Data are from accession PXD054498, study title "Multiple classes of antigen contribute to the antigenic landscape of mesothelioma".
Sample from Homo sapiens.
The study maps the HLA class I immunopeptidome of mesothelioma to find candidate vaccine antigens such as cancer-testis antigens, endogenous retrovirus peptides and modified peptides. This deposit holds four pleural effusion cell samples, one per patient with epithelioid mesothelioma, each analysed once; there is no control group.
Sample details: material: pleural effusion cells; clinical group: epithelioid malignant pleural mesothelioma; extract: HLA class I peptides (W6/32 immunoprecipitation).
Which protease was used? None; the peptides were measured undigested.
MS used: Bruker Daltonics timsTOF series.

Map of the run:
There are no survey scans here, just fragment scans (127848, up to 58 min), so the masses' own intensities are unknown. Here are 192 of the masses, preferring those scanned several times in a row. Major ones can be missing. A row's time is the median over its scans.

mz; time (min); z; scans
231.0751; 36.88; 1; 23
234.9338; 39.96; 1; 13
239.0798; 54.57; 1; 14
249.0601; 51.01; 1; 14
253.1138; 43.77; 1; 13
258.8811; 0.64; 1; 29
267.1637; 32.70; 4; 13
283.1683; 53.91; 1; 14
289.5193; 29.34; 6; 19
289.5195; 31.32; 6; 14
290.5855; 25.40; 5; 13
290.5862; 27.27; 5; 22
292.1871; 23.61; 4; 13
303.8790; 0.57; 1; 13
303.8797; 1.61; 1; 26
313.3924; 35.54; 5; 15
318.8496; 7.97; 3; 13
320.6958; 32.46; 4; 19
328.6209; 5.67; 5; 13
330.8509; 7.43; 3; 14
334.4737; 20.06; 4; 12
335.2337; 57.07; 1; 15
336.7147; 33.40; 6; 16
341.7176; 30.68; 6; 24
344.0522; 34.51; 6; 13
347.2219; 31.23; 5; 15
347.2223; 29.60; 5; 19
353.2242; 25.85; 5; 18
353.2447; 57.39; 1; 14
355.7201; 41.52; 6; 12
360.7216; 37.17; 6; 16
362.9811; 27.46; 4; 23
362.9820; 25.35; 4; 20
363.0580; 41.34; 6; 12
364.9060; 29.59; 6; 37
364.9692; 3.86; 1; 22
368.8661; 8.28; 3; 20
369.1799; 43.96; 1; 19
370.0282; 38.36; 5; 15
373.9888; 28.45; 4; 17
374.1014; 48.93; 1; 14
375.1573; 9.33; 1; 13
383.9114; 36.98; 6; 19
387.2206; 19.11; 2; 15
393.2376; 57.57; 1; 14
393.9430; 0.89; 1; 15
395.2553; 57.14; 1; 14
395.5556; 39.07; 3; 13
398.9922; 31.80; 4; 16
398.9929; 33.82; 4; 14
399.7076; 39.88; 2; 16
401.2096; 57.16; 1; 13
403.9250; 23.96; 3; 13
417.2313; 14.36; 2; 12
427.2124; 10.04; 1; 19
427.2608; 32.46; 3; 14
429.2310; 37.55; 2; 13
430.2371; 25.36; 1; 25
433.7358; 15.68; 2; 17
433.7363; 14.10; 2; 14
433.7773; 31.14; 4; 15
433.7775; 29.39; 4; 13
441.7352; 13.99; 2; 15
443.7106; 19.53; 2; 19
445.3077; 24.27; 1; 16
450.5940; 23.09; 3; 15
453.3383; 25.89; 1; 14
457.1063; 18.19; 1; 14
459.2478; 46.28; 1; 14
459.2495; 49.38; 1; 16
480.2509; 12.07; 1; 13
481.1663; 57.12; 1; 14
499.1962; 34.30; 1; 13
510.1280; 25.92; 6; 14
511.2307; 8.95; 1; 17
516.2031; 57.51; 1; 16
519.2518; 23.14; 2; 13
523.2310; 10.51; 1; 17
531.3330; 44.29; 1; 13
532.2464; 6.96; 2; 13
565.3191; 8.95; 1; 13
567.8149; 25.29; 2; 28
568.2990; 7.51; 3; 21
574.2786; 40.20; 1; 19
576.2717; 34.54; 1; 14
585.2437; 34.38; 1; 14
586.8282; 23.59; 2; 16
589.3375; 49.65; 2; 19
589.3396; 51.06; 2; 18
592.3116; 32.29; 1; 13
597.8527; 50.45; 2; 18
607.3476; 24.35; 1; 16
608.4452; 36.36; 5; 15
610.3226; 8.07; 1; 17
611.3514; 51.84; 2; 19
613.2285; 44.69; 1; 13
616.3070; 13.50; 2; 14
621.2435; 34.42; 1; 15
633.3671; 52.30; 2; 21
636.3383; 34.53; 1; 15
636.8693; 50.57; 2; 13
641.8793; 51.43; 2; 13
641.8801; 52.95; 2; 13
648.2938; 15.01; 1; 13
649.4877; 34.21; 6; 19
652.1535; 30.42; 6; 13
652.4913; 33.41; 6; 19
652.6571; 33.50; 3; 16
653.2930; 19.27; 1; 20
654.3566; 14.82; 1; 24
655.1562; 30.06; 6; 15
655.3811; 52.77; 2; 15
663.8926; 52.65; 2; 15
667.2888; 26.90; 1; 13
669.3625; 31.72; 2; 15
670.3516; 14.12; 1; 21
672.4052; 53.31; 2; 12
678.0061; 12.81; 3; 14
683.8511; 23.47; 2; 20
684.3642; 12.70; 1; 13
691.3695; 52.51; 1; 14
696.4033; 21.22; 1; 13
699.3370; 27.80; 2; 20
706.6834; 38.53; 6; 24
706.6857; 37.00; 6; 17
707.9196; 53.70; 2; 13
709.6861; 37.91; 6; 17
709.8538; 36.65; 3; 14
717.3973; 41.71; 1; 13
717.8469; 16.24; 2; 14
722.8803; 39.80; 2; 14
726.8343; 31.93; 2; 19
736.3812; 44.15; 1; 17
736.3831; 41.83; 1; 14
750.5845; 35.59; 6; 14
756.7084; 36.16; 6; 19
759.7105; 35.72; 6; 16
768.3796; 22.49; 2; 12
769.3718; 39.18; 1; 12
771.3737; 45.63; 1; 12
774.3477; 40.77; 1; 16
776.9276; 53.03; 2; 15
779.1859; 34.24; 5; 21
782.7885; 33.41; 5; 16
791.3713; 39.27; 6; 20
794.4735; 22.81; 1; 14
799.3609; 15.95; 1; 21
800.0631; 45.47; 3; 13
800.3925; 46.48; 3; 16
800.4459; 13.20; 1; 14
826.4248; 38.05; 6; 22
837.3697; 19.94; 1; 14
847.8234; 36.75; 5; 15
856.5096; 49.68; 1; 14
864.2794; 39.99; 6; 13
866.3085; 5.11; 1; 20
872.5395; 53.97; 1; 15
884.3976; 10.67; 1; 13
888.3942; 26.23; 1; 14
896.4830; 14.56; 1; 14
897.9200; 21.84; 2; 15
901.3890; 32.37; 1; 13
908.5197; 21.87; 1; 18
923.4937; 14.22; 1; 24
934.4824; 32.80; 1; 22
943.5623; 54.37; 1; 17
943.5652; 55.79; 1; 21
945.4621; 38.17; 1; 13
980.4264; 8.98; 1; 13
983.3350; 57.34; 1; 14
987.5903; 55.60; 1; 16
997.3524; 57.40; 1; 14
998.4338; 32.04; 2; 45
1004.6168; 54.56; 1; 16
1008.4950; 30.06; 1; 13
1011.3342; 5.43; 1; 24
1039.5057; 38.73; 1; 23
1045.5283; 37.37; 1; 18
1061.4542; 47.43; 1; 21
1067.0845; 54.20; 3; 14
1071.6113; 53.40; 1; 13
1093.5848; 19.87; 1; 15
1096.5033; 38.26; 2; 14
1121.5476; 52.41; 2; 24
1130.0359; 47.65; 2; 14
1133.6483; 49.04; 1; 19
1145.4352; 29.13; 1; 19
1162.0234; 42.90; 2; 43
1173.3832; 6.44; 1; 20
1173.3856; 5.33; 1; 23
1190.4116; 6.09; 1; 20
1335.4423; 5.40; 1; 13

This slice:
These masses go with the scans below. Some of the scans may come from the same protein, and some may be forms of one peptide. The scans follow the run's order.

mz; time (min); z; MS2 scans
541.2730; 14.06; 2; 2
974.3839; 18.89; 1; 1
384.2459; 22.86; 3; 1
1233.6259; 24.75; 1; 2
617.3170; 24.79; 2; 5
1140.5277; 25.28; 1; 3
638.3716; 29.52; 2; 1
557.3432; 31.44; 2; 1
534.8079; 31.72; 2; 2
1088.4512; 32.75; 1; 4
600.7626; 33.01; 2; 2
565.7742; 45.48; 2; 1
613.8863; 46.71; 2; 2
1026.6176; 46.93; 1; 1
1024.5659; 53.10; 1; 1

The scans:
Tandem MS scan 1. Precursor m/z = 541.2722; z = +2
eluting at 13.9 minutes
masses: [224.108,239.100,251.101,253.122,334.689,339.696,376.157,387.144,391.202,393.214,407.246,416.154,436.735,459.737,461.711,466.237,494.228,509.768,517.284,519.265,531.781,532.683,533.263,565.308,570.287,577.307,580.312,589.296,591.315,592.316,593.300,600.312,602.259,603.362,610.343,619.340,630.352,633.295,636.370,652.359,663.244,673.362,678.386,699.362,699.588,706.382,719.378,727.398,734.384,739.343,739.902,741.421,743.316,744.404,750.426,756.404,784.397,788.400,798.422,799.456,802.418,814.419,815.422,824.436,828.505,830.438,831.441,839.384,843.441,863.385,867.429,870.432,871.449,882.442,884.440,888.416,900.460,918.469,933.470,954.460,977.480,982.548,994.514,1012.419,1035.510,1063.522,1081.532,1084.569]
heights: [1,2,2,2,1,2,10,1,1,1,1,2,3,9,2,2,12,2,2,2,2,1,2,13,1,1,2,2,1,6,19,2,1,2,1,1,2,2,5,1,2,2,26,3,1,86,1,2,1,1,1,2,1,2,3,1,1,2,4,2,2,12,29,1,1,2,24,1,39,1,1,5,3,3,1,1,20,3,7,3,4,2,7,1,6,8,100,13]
Likeliest peptide: SYSRVLHGY
Est. probability: 99%
Source protein: DDB1- and CUL4-associated factor 12 (DCAF12, Q5T6F0)
Peak identities:
mz,ion
239.100,y2
251.101,b2
376.157,y3
466.237,a4
494.228,b4
565.308,a5
593.300,b5
678.386,a6
706.382,b6
744.404,y6
814.419,y7-17
831.441,y7
843.441,b7
882.442,b8-18
900.460,b8
977.480,y8-17
994.514,y8
1081.532,precursor

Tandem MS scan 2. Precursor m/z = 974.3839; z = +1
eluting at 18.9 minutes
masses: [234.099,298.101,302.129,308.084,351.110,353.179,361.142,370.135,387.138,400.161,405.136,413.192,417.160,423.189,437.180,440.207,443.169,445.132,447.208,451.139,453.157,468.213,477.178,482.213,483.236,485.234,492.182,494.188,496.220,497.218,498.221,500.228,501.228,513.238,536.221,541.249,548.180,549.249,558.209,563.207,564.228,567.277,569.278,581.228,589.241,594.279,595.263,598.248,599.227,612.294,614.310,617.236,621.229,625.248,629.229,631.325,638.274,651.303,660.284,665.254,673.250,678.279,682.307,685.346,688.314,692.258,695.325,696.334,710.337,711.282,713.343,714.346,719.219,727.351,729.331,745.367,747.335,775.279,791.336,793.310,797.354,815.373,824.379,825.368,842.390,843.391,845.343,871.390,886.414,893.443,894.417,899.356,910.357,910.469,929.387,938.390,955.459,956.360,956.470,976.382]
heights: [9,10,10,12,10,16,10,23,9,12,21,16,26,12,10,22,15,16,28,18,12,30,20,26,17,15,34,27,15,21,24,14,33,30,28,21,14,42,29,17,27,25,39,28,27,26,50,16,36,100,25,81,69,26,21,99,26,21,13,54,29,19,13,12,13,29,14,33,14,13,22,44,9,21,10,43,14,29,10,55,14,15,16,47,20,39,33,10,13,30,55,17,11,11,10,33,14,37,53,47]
Likeliest peptide: AETDFGGDY
Est. probability: 90%
Source protein: Mediator of RNA polymerase II transcription subunit 25 (MED25, Q71SY5)
Peak identities:
mz,ion
302.129,b3
417.160,b4
558.209,y5
564.228,b5
621.229,b6
660.284,b7-18
673.250,y6
678.279,b7
775.279,b8-18
793.310,b8
956.360,precursor-18
Probably co-isolated: VENPTATEI (1+), giving b4 440.207, b6 612.294, y6 631.325, b7 713.343, y7 745.367, b8 842.390

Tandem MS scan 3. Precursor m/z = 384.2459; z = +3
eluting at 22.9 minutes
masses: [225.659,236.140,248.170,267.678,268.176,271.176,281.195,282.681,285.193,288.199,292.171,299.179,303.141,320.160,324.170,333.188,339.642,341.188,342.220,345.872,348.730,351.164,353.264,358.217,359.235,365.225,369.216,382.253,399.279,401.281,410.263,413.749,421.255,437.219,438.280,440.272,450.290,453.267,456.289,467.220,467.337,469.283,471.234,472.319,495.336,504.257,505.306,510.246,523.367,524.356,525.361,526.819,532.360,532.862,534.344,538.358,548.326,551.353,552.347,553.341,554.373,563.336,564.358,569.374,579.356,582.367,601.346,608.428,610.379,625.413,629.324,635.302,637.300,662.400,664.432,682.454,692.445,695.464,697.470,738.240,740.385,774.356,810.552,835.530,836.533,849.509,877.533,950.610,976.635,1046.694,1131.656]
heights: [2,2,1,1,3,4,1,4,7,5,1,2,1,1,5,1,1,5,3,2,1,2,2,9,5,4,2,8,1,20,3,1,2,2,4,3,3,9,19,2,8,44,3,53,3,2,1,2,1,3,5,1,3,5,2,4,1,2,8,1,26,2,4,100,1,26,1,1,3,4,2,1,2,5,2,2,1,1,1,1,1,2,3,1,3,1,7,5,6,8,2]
Likeliest peptide: SPRKLPALRL
Est. probability: 99%
Source protein: Mediator of RNA polymerase II transcription subunit 25 (MED25, Q71SY5)
Peak identities:
mz,ion
271.176,y2-17
282.681,b5-18^2
285.193,y5^2
288.199,y2
324.170,b3-17
341.188,b3
382.253,int. PRK
401.281,y3
438.280,int. PALR
469.283,b4
472.319,y4
495.336,int. PRKL
532.360,y9^2
552.347,y5-17
553.341,y5-17 13C
554.373,a5
564.358,b5-18
569.374,y5
582.367,b5
662.400,b6-17
682.454,y6
810.552,y7
1046.694,y9-17

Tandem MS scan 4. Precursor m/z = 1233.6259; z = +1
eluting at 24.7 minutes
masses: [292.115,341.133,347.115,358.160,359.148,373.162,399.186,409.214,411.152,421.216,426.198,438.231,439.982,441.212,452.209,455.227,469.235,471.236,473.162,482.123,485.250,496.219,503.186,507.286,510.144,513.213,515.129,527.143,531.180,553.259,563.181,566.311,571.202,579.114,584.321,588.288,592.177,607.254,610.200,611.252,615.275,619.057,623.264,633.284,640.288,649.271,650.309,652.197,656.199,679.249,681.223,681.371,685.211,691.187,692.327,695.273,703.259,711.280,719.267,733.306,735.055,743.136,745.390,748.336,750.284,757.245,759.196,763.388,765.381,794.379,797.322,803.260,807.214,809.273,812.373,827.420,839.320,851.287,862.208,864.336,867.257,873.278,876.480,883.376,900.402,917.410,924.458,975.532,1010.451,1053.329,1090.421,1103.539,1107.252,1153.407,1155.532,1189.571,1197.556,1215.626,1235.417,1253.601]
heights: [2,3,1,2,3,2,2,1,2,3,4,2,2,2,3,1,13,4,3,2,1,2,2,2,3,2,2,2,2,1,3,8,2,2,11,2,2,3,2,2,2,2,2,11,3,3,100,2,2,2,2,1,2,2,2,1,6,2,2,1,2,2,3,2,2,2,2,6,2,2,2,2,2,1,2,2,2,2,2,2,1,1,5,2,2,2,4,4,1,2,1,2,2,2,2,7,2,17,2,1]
Likeliest peptide: EEVLIPDQKY
Est. probability: 99%
Source protein: F-box/LRR-repeat protein 3 (FBXL3, Q9UKT7)
Peak identities:
mz,ion
358.160,b3
438.231,y3
469.235,int. PDQK
471.236,b4
553.259,y4
566.311,b5-18
584.321,b5
633.284,y5-17
650.309,y5
681.371,b6
745.390,y6-18
763.388,y6
876.480,y7
924.458,b8
975.532,y8
1215.626,precursor-18

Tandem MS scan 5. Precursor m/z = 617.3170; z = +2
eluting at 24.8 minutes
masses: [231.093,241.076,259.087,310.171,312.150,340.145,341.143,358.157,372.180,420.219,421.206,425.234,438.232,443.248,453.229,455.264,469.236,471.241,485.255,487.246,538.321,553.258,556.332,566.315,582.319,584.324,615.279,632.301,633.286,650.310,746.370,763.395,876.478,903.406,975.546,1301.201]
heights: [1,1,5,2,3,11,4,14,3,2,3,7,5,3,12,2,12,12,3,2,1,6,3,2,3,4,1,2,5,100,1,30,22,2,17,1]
The same neutral mass as scan 4, in a different charge state and at about the same time. Recurring here: scan 4's b4, b5, y3, y4, y5, y6, y7 and y8.
Likeliest peptide: EEVLIPDQKY
Est. probability: 99%
Source protein: F-box/LRR-repeat protein 3 (FBXL3, Q9UKT7)
Peak identities:
mz,ion
231.093,a2
259.087,b2
310.171,y2
340.145,b3-18
341.143,int. PDQ
358.157,b3
372.180,int. DQK
420.219,y3-18
421.206,y3-17
438.232,y3
443.248,a4
453.229,b4-18
469.236,int. PDQK
471.241,b4
553.258,y4
556.332,a5
566.315,b5-18
584.324,b5
632.301,y5-18
633.286,y5-17
650.310,y5
746.370,y6-17
763.395,y6
876.478,y7
975.546,y8

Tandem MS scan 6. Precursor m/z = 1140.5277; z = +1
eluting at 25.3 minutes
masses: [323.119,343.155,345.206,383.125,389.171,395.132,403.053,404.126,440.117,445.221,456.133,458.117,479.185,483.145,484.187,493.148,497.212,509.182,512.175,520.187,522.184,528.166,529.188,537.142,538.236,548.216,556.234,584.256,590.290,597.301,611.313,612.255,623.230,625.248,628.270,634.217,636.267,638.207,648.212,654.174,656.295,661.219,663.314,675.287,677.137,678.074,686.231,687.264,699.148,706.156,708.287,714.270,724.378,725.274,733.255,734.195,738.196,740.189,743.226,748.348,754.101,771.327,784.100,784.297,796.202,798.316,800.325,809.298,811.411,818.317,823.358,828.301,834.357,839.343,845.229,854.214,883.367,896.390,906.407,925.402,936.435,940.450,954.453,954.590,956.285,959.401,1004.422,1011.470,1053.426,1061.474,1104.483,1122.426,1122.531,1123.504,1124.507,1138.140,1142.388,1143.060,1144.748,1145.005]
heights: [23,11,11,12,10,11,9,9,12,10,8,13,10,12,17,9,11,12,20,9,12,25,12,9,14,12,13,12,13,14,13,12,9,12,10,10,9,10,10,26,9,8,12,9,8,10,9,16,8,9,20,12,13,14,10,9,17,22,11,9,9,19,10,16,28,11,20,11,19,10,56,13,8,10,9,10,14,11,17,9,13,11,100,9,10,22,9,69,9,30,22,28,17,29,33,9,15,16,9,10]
Likeliest peptide: EEASIYSRW
Est. probability: 90%
Source protein: Phosphatidylserine lipase ABHD16A (ABHD16A, O95870)
Peak identities:
mz,ion
611.313,y4
675.287,b6-18
724.378,y5
811.411,y6
936.435,b8
1011.470,y8
1122.531,precursor-18
1123.504,precursor-17
1124.507,precursor-17 13C

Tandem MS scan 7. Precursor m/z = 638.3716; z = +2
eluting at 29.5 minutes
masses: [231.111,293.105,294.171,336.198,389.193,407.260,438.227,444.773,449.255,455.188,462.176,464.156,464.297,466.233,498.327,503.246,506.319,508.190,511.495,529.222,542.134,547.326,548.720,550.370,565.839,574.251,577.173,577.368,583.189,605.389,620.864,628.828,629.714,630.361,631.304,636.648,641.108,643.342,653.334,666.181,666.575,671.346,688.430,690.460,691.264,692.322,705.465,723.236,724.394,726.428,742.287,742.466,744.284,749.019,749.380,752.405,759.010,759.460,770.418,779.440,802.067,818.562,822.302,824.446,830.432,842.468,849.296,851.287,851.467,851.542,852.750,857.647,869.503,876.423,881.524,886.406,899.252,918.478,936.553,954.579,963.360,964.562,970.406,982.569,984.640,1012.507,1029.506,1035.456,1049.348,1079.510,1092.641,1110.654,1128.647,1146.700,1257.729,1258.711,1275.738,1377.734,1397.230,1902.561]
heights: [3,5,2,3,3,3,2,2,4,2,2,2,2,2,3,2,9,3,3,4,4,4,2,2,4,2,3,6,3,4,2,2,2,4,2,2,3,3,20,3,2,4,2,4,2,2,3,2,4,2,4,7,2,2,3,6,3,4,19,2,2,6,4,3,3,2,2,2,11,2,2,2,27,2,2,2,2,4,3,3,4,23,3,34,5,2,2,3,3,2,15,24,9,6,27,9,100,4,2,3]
Likeliest peptide: EYLKHVVLKF
Est. probability: 99%
Source protein: Golgin subfamily A member 1 (GOLGA1, Q92805)
Peak identities:
mz,ion
293.105,b2
294.171,y2
336.198,int. HVV
407.260,y3
464.297,int. KHVV
506.319,y4
547.326,b9-17^2
605.389,y5
643.342,a5
653.334,b5-18
671.346,b5
742.466,y6
752.405,b6-18
770.418,b6
851.467,b7-18
869.503,b7
954.579,a8
964.562,b8-18
982.569,b8
1092.641,b9-18
1110.654,b9
1146.700,y9
1275.738,precursor

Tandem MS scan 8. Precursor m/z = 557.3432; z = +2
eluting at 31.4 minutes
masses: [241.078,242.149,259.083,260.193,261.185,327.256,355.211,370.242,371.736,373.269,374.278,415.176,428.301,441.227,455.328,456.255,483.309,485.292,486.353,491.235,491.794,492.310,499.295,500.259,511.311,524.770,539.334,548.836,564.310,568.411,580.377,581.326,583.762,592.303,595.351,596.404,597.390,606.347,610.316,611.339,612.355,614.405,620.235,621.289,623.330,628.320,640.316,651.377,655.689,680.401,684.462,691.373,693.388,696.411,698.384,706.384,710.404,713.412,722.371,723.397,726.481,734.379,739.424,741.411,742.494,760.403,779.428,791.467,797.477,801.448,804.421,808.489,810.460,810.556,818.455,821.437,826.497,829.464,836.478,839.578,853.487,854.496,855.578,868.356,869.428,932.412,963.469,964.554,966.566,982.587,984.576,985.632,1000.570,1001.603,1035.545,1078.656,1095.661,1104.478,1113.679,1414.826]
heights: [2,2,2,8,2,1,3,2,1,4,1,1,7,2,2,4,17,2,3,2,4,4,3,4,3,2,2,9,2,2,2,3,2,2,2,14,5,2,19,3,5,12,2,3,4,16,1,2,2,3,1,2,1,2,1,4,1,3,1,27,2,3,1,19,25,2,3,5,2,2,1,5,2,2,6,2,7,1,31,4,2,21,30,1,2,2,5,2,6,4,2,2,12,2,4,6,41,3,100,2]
Likeliest peptide: EELKQIIKL
Est. probability: 99%
Source protein: ATP-dependent RNA helicase DDX18 (DDX18, Q9NVP1)
Peak identities:
mz,ion
241.078,b2-18
242.149,int. QI
259.083,b2
260.193,y2
370.242,int. LKQ
373.269,y3
374.278,y3 13C
428.301,y7^2
486.353,y4
491.794,b8^2
500.259,b4
548.836,precursor-17^2
597.390,y5-17
610.316,b5-18
614.405,y5
628.320,b5
713.412,a6
723.397,b6-18
741.411,b6
742.494,y6
826.497,a7
836.478,b7-18
854.496,b7
855.578,y7
964.554,b8-18
982.587,b8
1113.679,precursor

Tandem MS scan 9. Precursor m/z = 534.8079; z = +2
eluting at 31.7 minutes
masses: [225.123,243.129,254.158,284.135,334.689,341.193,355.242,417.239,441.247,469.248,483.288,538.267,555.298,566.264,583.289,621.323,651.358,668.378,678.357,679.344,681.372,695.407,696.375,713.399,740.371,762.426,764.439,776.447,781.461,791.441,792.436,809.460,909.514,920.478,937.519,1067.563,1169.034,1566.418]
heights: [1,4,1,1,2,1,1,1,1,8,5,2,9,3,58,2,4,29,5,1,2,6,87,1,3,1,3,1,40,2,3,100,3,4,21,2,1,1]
Likeliest peptide: RPSQNLLQL
Est. probability: 99%
Source protein: Mediator of RNA polymerase II transcription subunit 25 (MED25, Q71SY5)
Peak identities:
mz,ion
243.129,y2-17
254.158,b2
341.193,b3
469.248,b4
555.298,a5
566.264,b5-17
583.289,b5
668.378,a6
678.357,b6-18
679.344,b6-17
696.375,b6
781.461,a7
791.441,b7-18
792.436,b7-17
809.460,b7
909.514,a8
920.478,b8-17
937.519,b8

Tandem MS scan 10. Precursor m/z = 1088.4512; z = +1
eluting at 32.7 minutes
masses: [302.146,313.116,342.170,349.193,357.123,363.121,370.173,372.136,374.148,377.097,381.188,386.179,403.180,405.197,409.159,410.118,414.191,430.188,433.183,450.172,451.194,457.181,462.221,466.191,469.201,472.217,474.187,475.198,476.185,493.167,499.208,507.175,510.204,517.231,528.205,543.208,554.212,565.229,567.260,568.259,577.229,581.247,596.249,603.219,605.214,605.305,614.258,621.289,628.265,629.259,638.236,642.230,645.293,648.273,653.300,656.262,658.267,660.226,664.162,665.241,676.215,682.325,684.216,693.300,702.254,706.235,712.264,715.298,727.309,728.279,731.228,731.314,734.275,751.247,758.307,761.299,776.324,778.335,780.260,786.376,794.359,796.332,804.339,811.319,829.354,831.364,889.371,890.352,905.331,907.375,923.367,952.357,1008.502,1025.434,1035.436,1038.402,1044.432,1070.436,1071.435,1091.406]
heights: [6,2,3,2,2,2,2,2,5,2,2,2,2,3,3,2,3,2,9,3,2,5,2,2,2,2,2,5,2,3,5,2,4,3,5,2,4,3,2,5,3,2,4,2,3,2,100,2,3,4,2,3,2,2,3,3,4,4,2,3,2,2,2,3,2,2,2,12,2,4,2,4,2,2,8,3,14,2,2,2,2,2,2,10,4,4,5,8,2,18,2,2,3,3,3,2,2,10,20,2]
Likeliest peptide: MQNTPGFMY
Est. probability: 99%
Source protein: ATP-dependent RNA helicase DDX18 (DDX18, Q9NVP1)
Peak identities:
mz,ion
302.146,int. PGF
313.116,y2
370.173,int. NTPG
374.148,b3
433.183,int. PGFM
457.181,b4-18
475.198,b4
517.231,y4
614.258,y5
629.259,b6
715.298,y6
758.307,b7-18
776.324,b7
811.319,y7-18
829.354,y7
889.371,b8-18
890.352,b8-17
907.375,b8
1070.436,precursor-18
1071.435,precursor-17

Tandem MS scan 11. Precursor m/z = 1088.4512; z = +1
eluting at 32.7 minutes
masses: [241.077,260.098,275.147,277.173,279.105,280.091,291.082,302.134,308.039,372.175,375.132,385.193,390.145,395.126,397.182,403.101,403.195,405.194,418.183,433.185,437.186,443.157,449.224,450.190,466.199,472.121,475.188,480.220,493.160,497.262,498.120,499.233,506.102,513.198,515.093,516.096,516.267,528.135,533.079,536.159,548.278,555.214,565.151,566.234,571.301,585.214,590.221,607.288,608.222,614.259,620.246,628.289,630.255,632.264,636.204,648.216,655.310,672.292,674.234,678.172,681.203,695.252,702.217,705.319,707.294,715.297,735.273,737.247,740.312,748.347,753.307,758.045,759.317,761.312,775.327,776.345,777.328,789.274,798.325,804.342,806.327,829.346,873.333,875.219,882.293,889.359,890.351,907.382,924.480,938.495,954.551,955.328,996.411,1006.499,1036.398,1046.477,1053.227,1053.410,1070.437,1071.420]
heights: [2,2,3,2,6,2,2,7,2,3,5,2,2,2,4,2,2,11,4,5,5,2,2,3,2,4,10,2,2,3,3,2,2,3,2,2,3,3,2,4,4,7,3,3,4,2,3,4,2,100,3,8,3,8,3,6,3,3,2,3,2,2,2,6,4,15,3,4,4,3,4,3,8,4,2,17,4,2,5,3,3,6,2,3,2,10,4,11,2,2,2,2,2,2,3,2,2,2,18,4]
The same precursor as scan 10 and at about the same time. The peaks in common include that scan's b4, b8, y5, y6 and y7.
Likeliest peptide: MQNTPGFMY
Est. probability: 99%
Source protein: ATP-dependent RNA helicase DDX18 (DDX18, Q9NVP1)
Peak identities:
mz,ion
260.098,b2
403.195,int. TPGF
433.185,int. PGFM
475.188,b4
555.214,b5-17
614.259,y5
715.297,y6
748.347,a7
759.317,b7-17
776.345,b7
829.346,y7
889.359,b8-18
890.351,b8-17
907.382,b8
1070.437,precursor-18
1071.420,precursor-17

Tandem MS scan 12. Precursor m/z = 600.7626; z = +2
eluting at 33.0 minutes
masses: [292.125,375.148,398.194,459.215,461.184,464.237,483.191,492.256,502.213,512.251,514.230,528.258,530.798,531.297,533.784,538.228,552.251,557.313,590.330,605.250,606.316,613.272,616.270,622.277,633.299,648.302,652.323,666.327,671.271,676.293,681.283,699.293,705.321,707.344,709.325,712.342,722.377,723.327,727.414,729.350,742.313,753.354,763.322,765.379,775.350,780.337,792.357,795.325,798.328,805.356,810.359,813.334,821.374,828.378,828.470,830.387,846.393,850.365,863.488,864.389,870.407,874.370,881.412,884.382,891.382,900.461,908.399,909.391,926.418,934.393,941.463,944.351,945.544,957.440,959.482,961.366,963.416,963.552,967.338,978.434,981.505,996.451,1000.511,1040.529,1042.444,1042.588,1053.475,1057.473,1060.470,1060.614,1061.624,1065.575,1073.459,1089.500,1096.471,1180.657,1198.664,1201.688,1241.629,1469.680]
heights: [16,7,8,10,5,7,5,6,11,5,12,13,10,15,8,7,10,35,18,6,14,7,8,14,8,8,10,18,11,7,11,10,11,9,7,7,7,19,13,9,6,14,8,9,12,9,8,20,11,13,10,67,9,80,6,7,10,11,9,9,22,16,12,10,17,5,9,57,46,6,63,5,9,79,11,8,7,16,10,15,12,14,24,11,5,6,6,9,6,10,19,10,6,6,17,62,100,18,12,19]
Likeliest peptide: NESKYTWSW
Est. probability: 99%
Source protein: GPI ethanolamine phosphate transferase 1 (PIGN, O95427)
Peak identities:
mz,ion
292.125,y2
459.215,b4
605.250,b5-17
622.277,b5
705.321,b6-18
723.327,b6
742.313,y5
870.407,y6
881.412,a7
891.382,b7-18
909.391,b7
957.440,y7
978.434,b8-18

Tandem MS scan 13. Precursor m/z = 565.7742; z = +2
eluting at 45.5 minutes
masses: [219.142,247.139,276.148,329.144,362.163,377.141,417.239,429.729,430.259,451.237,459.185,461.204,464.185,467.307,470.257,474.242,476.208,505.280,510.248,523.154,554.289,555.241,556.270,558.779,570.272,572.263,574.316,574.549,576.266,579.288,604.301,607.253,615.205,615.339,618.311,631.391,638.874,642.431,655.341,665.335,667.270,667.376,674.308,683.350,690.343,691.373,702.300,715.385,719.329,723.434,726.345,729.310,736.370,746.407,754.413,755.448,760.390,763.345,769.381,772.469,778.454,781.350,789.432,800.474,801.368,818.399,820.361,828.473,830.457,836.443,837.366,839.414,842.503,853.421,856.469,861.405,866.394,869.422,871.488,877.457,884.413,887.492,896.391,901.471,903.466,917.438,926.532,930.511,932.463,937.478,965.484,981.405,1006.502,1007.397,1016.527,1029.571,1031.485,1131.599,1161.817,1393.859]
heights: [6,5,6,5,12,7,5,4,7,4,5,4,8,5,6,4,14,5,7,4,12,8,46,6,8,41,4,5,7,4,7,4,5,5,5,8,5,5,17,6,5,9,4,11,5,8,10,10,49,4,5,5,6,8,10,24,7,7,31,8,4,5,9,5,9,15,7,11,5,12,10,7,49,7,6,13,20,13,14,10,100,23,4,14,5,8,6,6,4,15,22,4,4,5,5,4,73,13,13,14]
Likeliest peptide: VFDNVKDFF
Est. probability: 99%
Source protein: GPI ethanolamine phosphate transferase 1 (PIGN, O95427)
Peak identities:
mz,ion
219.142,a2
247.139,b2
329.144,int. DNV
362.163,b3
377.141,int. FDN
459.185,b4-17
474.242,b8-18^2
476.208,b4
556.270,y4
655.341,y5
769.381,y6
801.368,b7-17
818.399,b7
866.394,y7-18
884.413,y7
937.478,a8
965.484,b8
1031.485,y8

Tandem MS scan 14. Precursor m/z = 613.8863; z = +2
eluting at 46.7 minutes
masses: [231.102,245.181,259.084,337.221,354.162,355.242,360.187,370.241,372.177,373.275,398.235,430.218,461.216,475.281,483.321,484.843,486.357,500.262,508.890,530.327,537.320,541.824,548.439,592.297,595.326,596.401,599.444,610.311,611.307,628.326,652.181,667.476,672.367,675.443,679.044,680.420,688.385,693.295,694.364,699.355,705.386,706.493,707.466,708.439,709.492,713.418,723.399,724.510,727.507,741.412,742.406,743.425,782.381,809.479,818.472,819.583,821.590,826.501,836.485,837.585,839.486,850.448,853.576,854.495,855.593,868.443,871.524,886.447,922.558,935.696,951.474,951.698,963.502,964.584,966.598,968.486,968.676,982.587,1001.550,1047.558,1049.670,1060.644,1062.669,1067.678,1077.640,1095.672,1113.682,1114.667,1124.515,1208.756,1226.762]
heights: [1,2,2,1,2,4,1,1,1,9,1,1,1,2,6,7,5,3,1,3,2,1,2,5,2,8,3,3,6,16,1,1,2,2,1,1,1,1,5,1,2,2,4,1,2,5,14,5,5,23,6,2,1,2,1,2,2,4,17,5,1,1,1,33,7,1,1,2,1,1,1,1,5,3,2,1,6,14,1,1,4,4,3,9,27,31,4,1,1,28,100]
Against scan 8, this peptide measures about 113.09 Da heavier. The peaks in common include scan 8's b2, b4, b5, b6, b7 and b8. Shifted by that mass: scan 8's y2 to 373.275 (y3 here), y3 to 486.357 (y4 here), y4 to 599.444 (y5 here), y5 to 727.507 (y6 here), y6 to 855.593 (y7 here).
Likeliest peptide: EELKQIIKLL
Est. probability: 99%
Source protein: ATP-dependent RNA helicase DDX18 (DDX18, Q9NVP1)
Peak identities:
mz,ion
231.102,a2
245.181,y2
259.084,b2
354.162,b3-18
370.241,int. LKQ
372.177,b3
373.275,y3
483.321,int. LKQI
484.843,y8^2
486.357,y4
500.262,b4
599.444,y5
610.311,b5-18
611.307,b5-17
628.326,b5
713.418,a6
723.399,b6-18
727.507,y6
741.412,b6
742.406,b6 13C
826.501,a7
836.485,b7-18
854.495,b7
855.593,y7
964.584,b8-18
968.676,y8
982.587,b8
1067.678,a9
1077.640,b9-18
1095.672,b9
1226.762,precursor

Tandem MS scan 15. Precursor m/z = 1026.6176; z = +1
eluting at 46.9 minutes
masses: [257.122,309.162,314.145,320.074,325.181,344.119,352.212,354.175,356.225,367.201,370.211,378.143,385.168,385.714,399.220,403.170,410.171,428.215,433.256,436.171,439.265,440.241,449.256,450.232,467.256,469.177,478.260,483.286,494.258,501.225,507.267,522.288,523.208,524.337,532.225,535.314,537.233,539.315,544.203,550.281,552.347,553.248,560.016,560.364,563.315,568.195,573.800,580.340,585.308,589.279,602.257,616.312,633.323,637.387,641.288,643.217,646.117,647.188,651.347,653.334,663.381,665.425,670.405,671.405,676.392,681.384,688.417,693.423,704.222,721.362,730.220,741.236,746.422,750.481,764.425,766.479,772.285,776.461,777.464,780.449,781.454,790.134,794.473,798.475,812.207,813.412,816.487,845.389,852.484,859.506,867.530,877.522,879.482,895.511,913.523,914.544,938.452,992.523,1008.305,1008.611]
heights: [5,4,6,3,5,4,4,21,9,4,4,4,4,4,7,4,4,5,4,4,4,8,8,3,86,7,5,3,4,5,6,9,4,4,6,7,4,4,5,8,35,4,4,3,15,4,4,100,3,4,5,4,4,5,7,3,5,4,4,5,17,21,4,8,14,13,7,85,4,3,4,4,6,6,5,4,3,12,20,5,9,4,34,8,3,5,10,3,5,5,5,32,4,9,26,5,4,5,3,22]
Likeliest peptide: IPQQLLTTL
Est. probability: 99%
Source protein: Mediator of RNA polymerase II transcription subunit 25 (MED25, Q71SY5) (or a close relative)
Peak identities:
mz,ion
257.122,int. QQ
354.175,int. PQQ
370.211,int. QQL
439.265,a4
449.256,b4-18
450.232,b4-17
467.256,b4
483.286,int. QQLL
552.347,a5
560.364,y5
563.315,b5-17
580.340,b5
665.425,a6
670.405,y6-18
671.405,y6-17
676.392,b6-17
681.384,int. PQQLLT
688.417,y6
693.423,b6
766.479,a7
776.461,b7-18
777.464,b7-17
794.473,b7
798.475,y7-18
816.487,y7
867.530,a8
877.522,b8-18
895.511,b8
913.523,y8
1008.611,precursor-18

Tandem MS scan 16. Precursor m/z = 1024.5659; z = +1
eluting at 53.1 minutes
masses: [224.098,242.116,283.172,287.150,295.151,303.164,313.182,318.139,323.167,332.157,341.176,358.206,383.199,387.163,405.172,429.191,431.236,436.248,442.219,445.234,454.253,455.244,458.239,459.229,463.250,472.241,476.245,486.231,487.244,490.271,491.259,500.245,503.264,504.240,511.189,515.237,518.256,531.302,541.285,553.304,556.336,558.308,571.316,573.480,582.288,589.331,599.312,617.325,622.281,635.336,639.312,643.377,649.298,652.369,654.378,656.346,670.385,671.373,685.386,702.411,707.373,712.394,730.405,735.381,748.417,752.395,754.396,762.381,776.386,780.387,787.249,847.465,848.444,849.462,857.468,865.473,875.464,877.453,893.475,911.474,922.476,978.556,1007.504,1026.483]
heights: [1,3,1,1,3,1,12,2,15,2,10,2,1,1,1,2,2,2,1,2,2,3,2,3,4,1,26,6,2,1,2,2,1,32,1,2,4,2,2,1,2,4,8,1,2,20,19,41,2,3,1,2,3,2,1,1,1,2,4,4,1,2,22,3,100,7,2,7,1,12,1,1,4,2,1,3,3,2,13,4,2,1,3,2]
Likeliest peptide: LYPGSVYLL
Est. probability: 99%
Source protein: Phosphatidylserine lipase ABHD16A (ABHD16A, O95870)
Peak identities:
mz,ion
224.098,int. PGS-18
242.116,int. PGS
318.139,int. YPG
341.176,int. PGSV
405.172,int. YPGS
463.250,int. SVYL
500.245,b5-18
504.240,int. PGSVY
518.256,b5
589.331,a6
599.312,b6-18
617.325,b6
730.405,y7-18
748.417,y7
752.395,a7
762.381,b7-18
780.387,b7
865.473,a8
875.464,b8-18
893.475,b8
911.474,y8

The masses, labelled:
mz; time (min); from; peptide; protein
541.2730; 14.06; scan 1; SYSRVLHGY; DCAF12
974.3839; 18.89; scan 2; AETDFGGDY; MED25
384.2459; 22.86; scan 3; SPRKLPALRL; MED25
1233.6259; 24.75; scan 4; EEVLIPDQKY; FBXL3
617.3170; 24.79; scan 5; EEVLIPDQKY; FBXL3
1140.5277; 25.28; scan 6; EEASIYSRW; ABHD16A
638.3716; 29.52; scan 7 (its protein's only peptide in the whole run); EYLKHVVLKF; GOLGA1 (rests on one peptide)
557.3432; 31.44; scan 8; EELKQIIKL; DDX18
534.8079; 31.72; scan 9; RPSQNLLQL; MED25
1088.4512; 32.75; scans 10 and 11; MQNTPGFMY; DDX18
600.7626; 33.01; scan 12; NESKYTWSW; PIGN
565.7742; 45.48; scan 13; VFDNVKDFF; PIGN
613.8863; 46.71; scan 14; EELKQIIKLL; DDX18
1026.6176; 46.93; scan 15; IPQQLLTTL; MED25 (or a close relative)
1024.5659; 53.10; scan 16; LYPGSVYLL; ABHD16A

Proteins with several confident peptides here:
- Scans 2, 3, 9 and 15: 4 peptides of Mediator of RNA polymerase II transcription subunit 25 (MED25, Q71SY5). These scans cover residues 53-61, 184-193, 453-461 and 577-585 of its 747 residues. 1 of the peptides could also come from a close relative.
- Scans 6 and 16: 2 peptides of Phosphatidylserine lipase ABHD16A (ABHD16A, O95870). These scans cover residues 221-229 and 481-489 of its 558 residues.
- Scans 8, 10, 11 and 14: 3 peptides of ATP-dependent RNA helicase DDX18 (DDX18, Q9NVP1). These scans cover residues 316-324 and 345-354 of its 670 residues.
- Scans 12 and 13: 2 peptides of GPI ethanolamine phosphate transferase 1 (PIGN, O95427). These scans cover residues 128-136 and 178-186 of its 931 residues.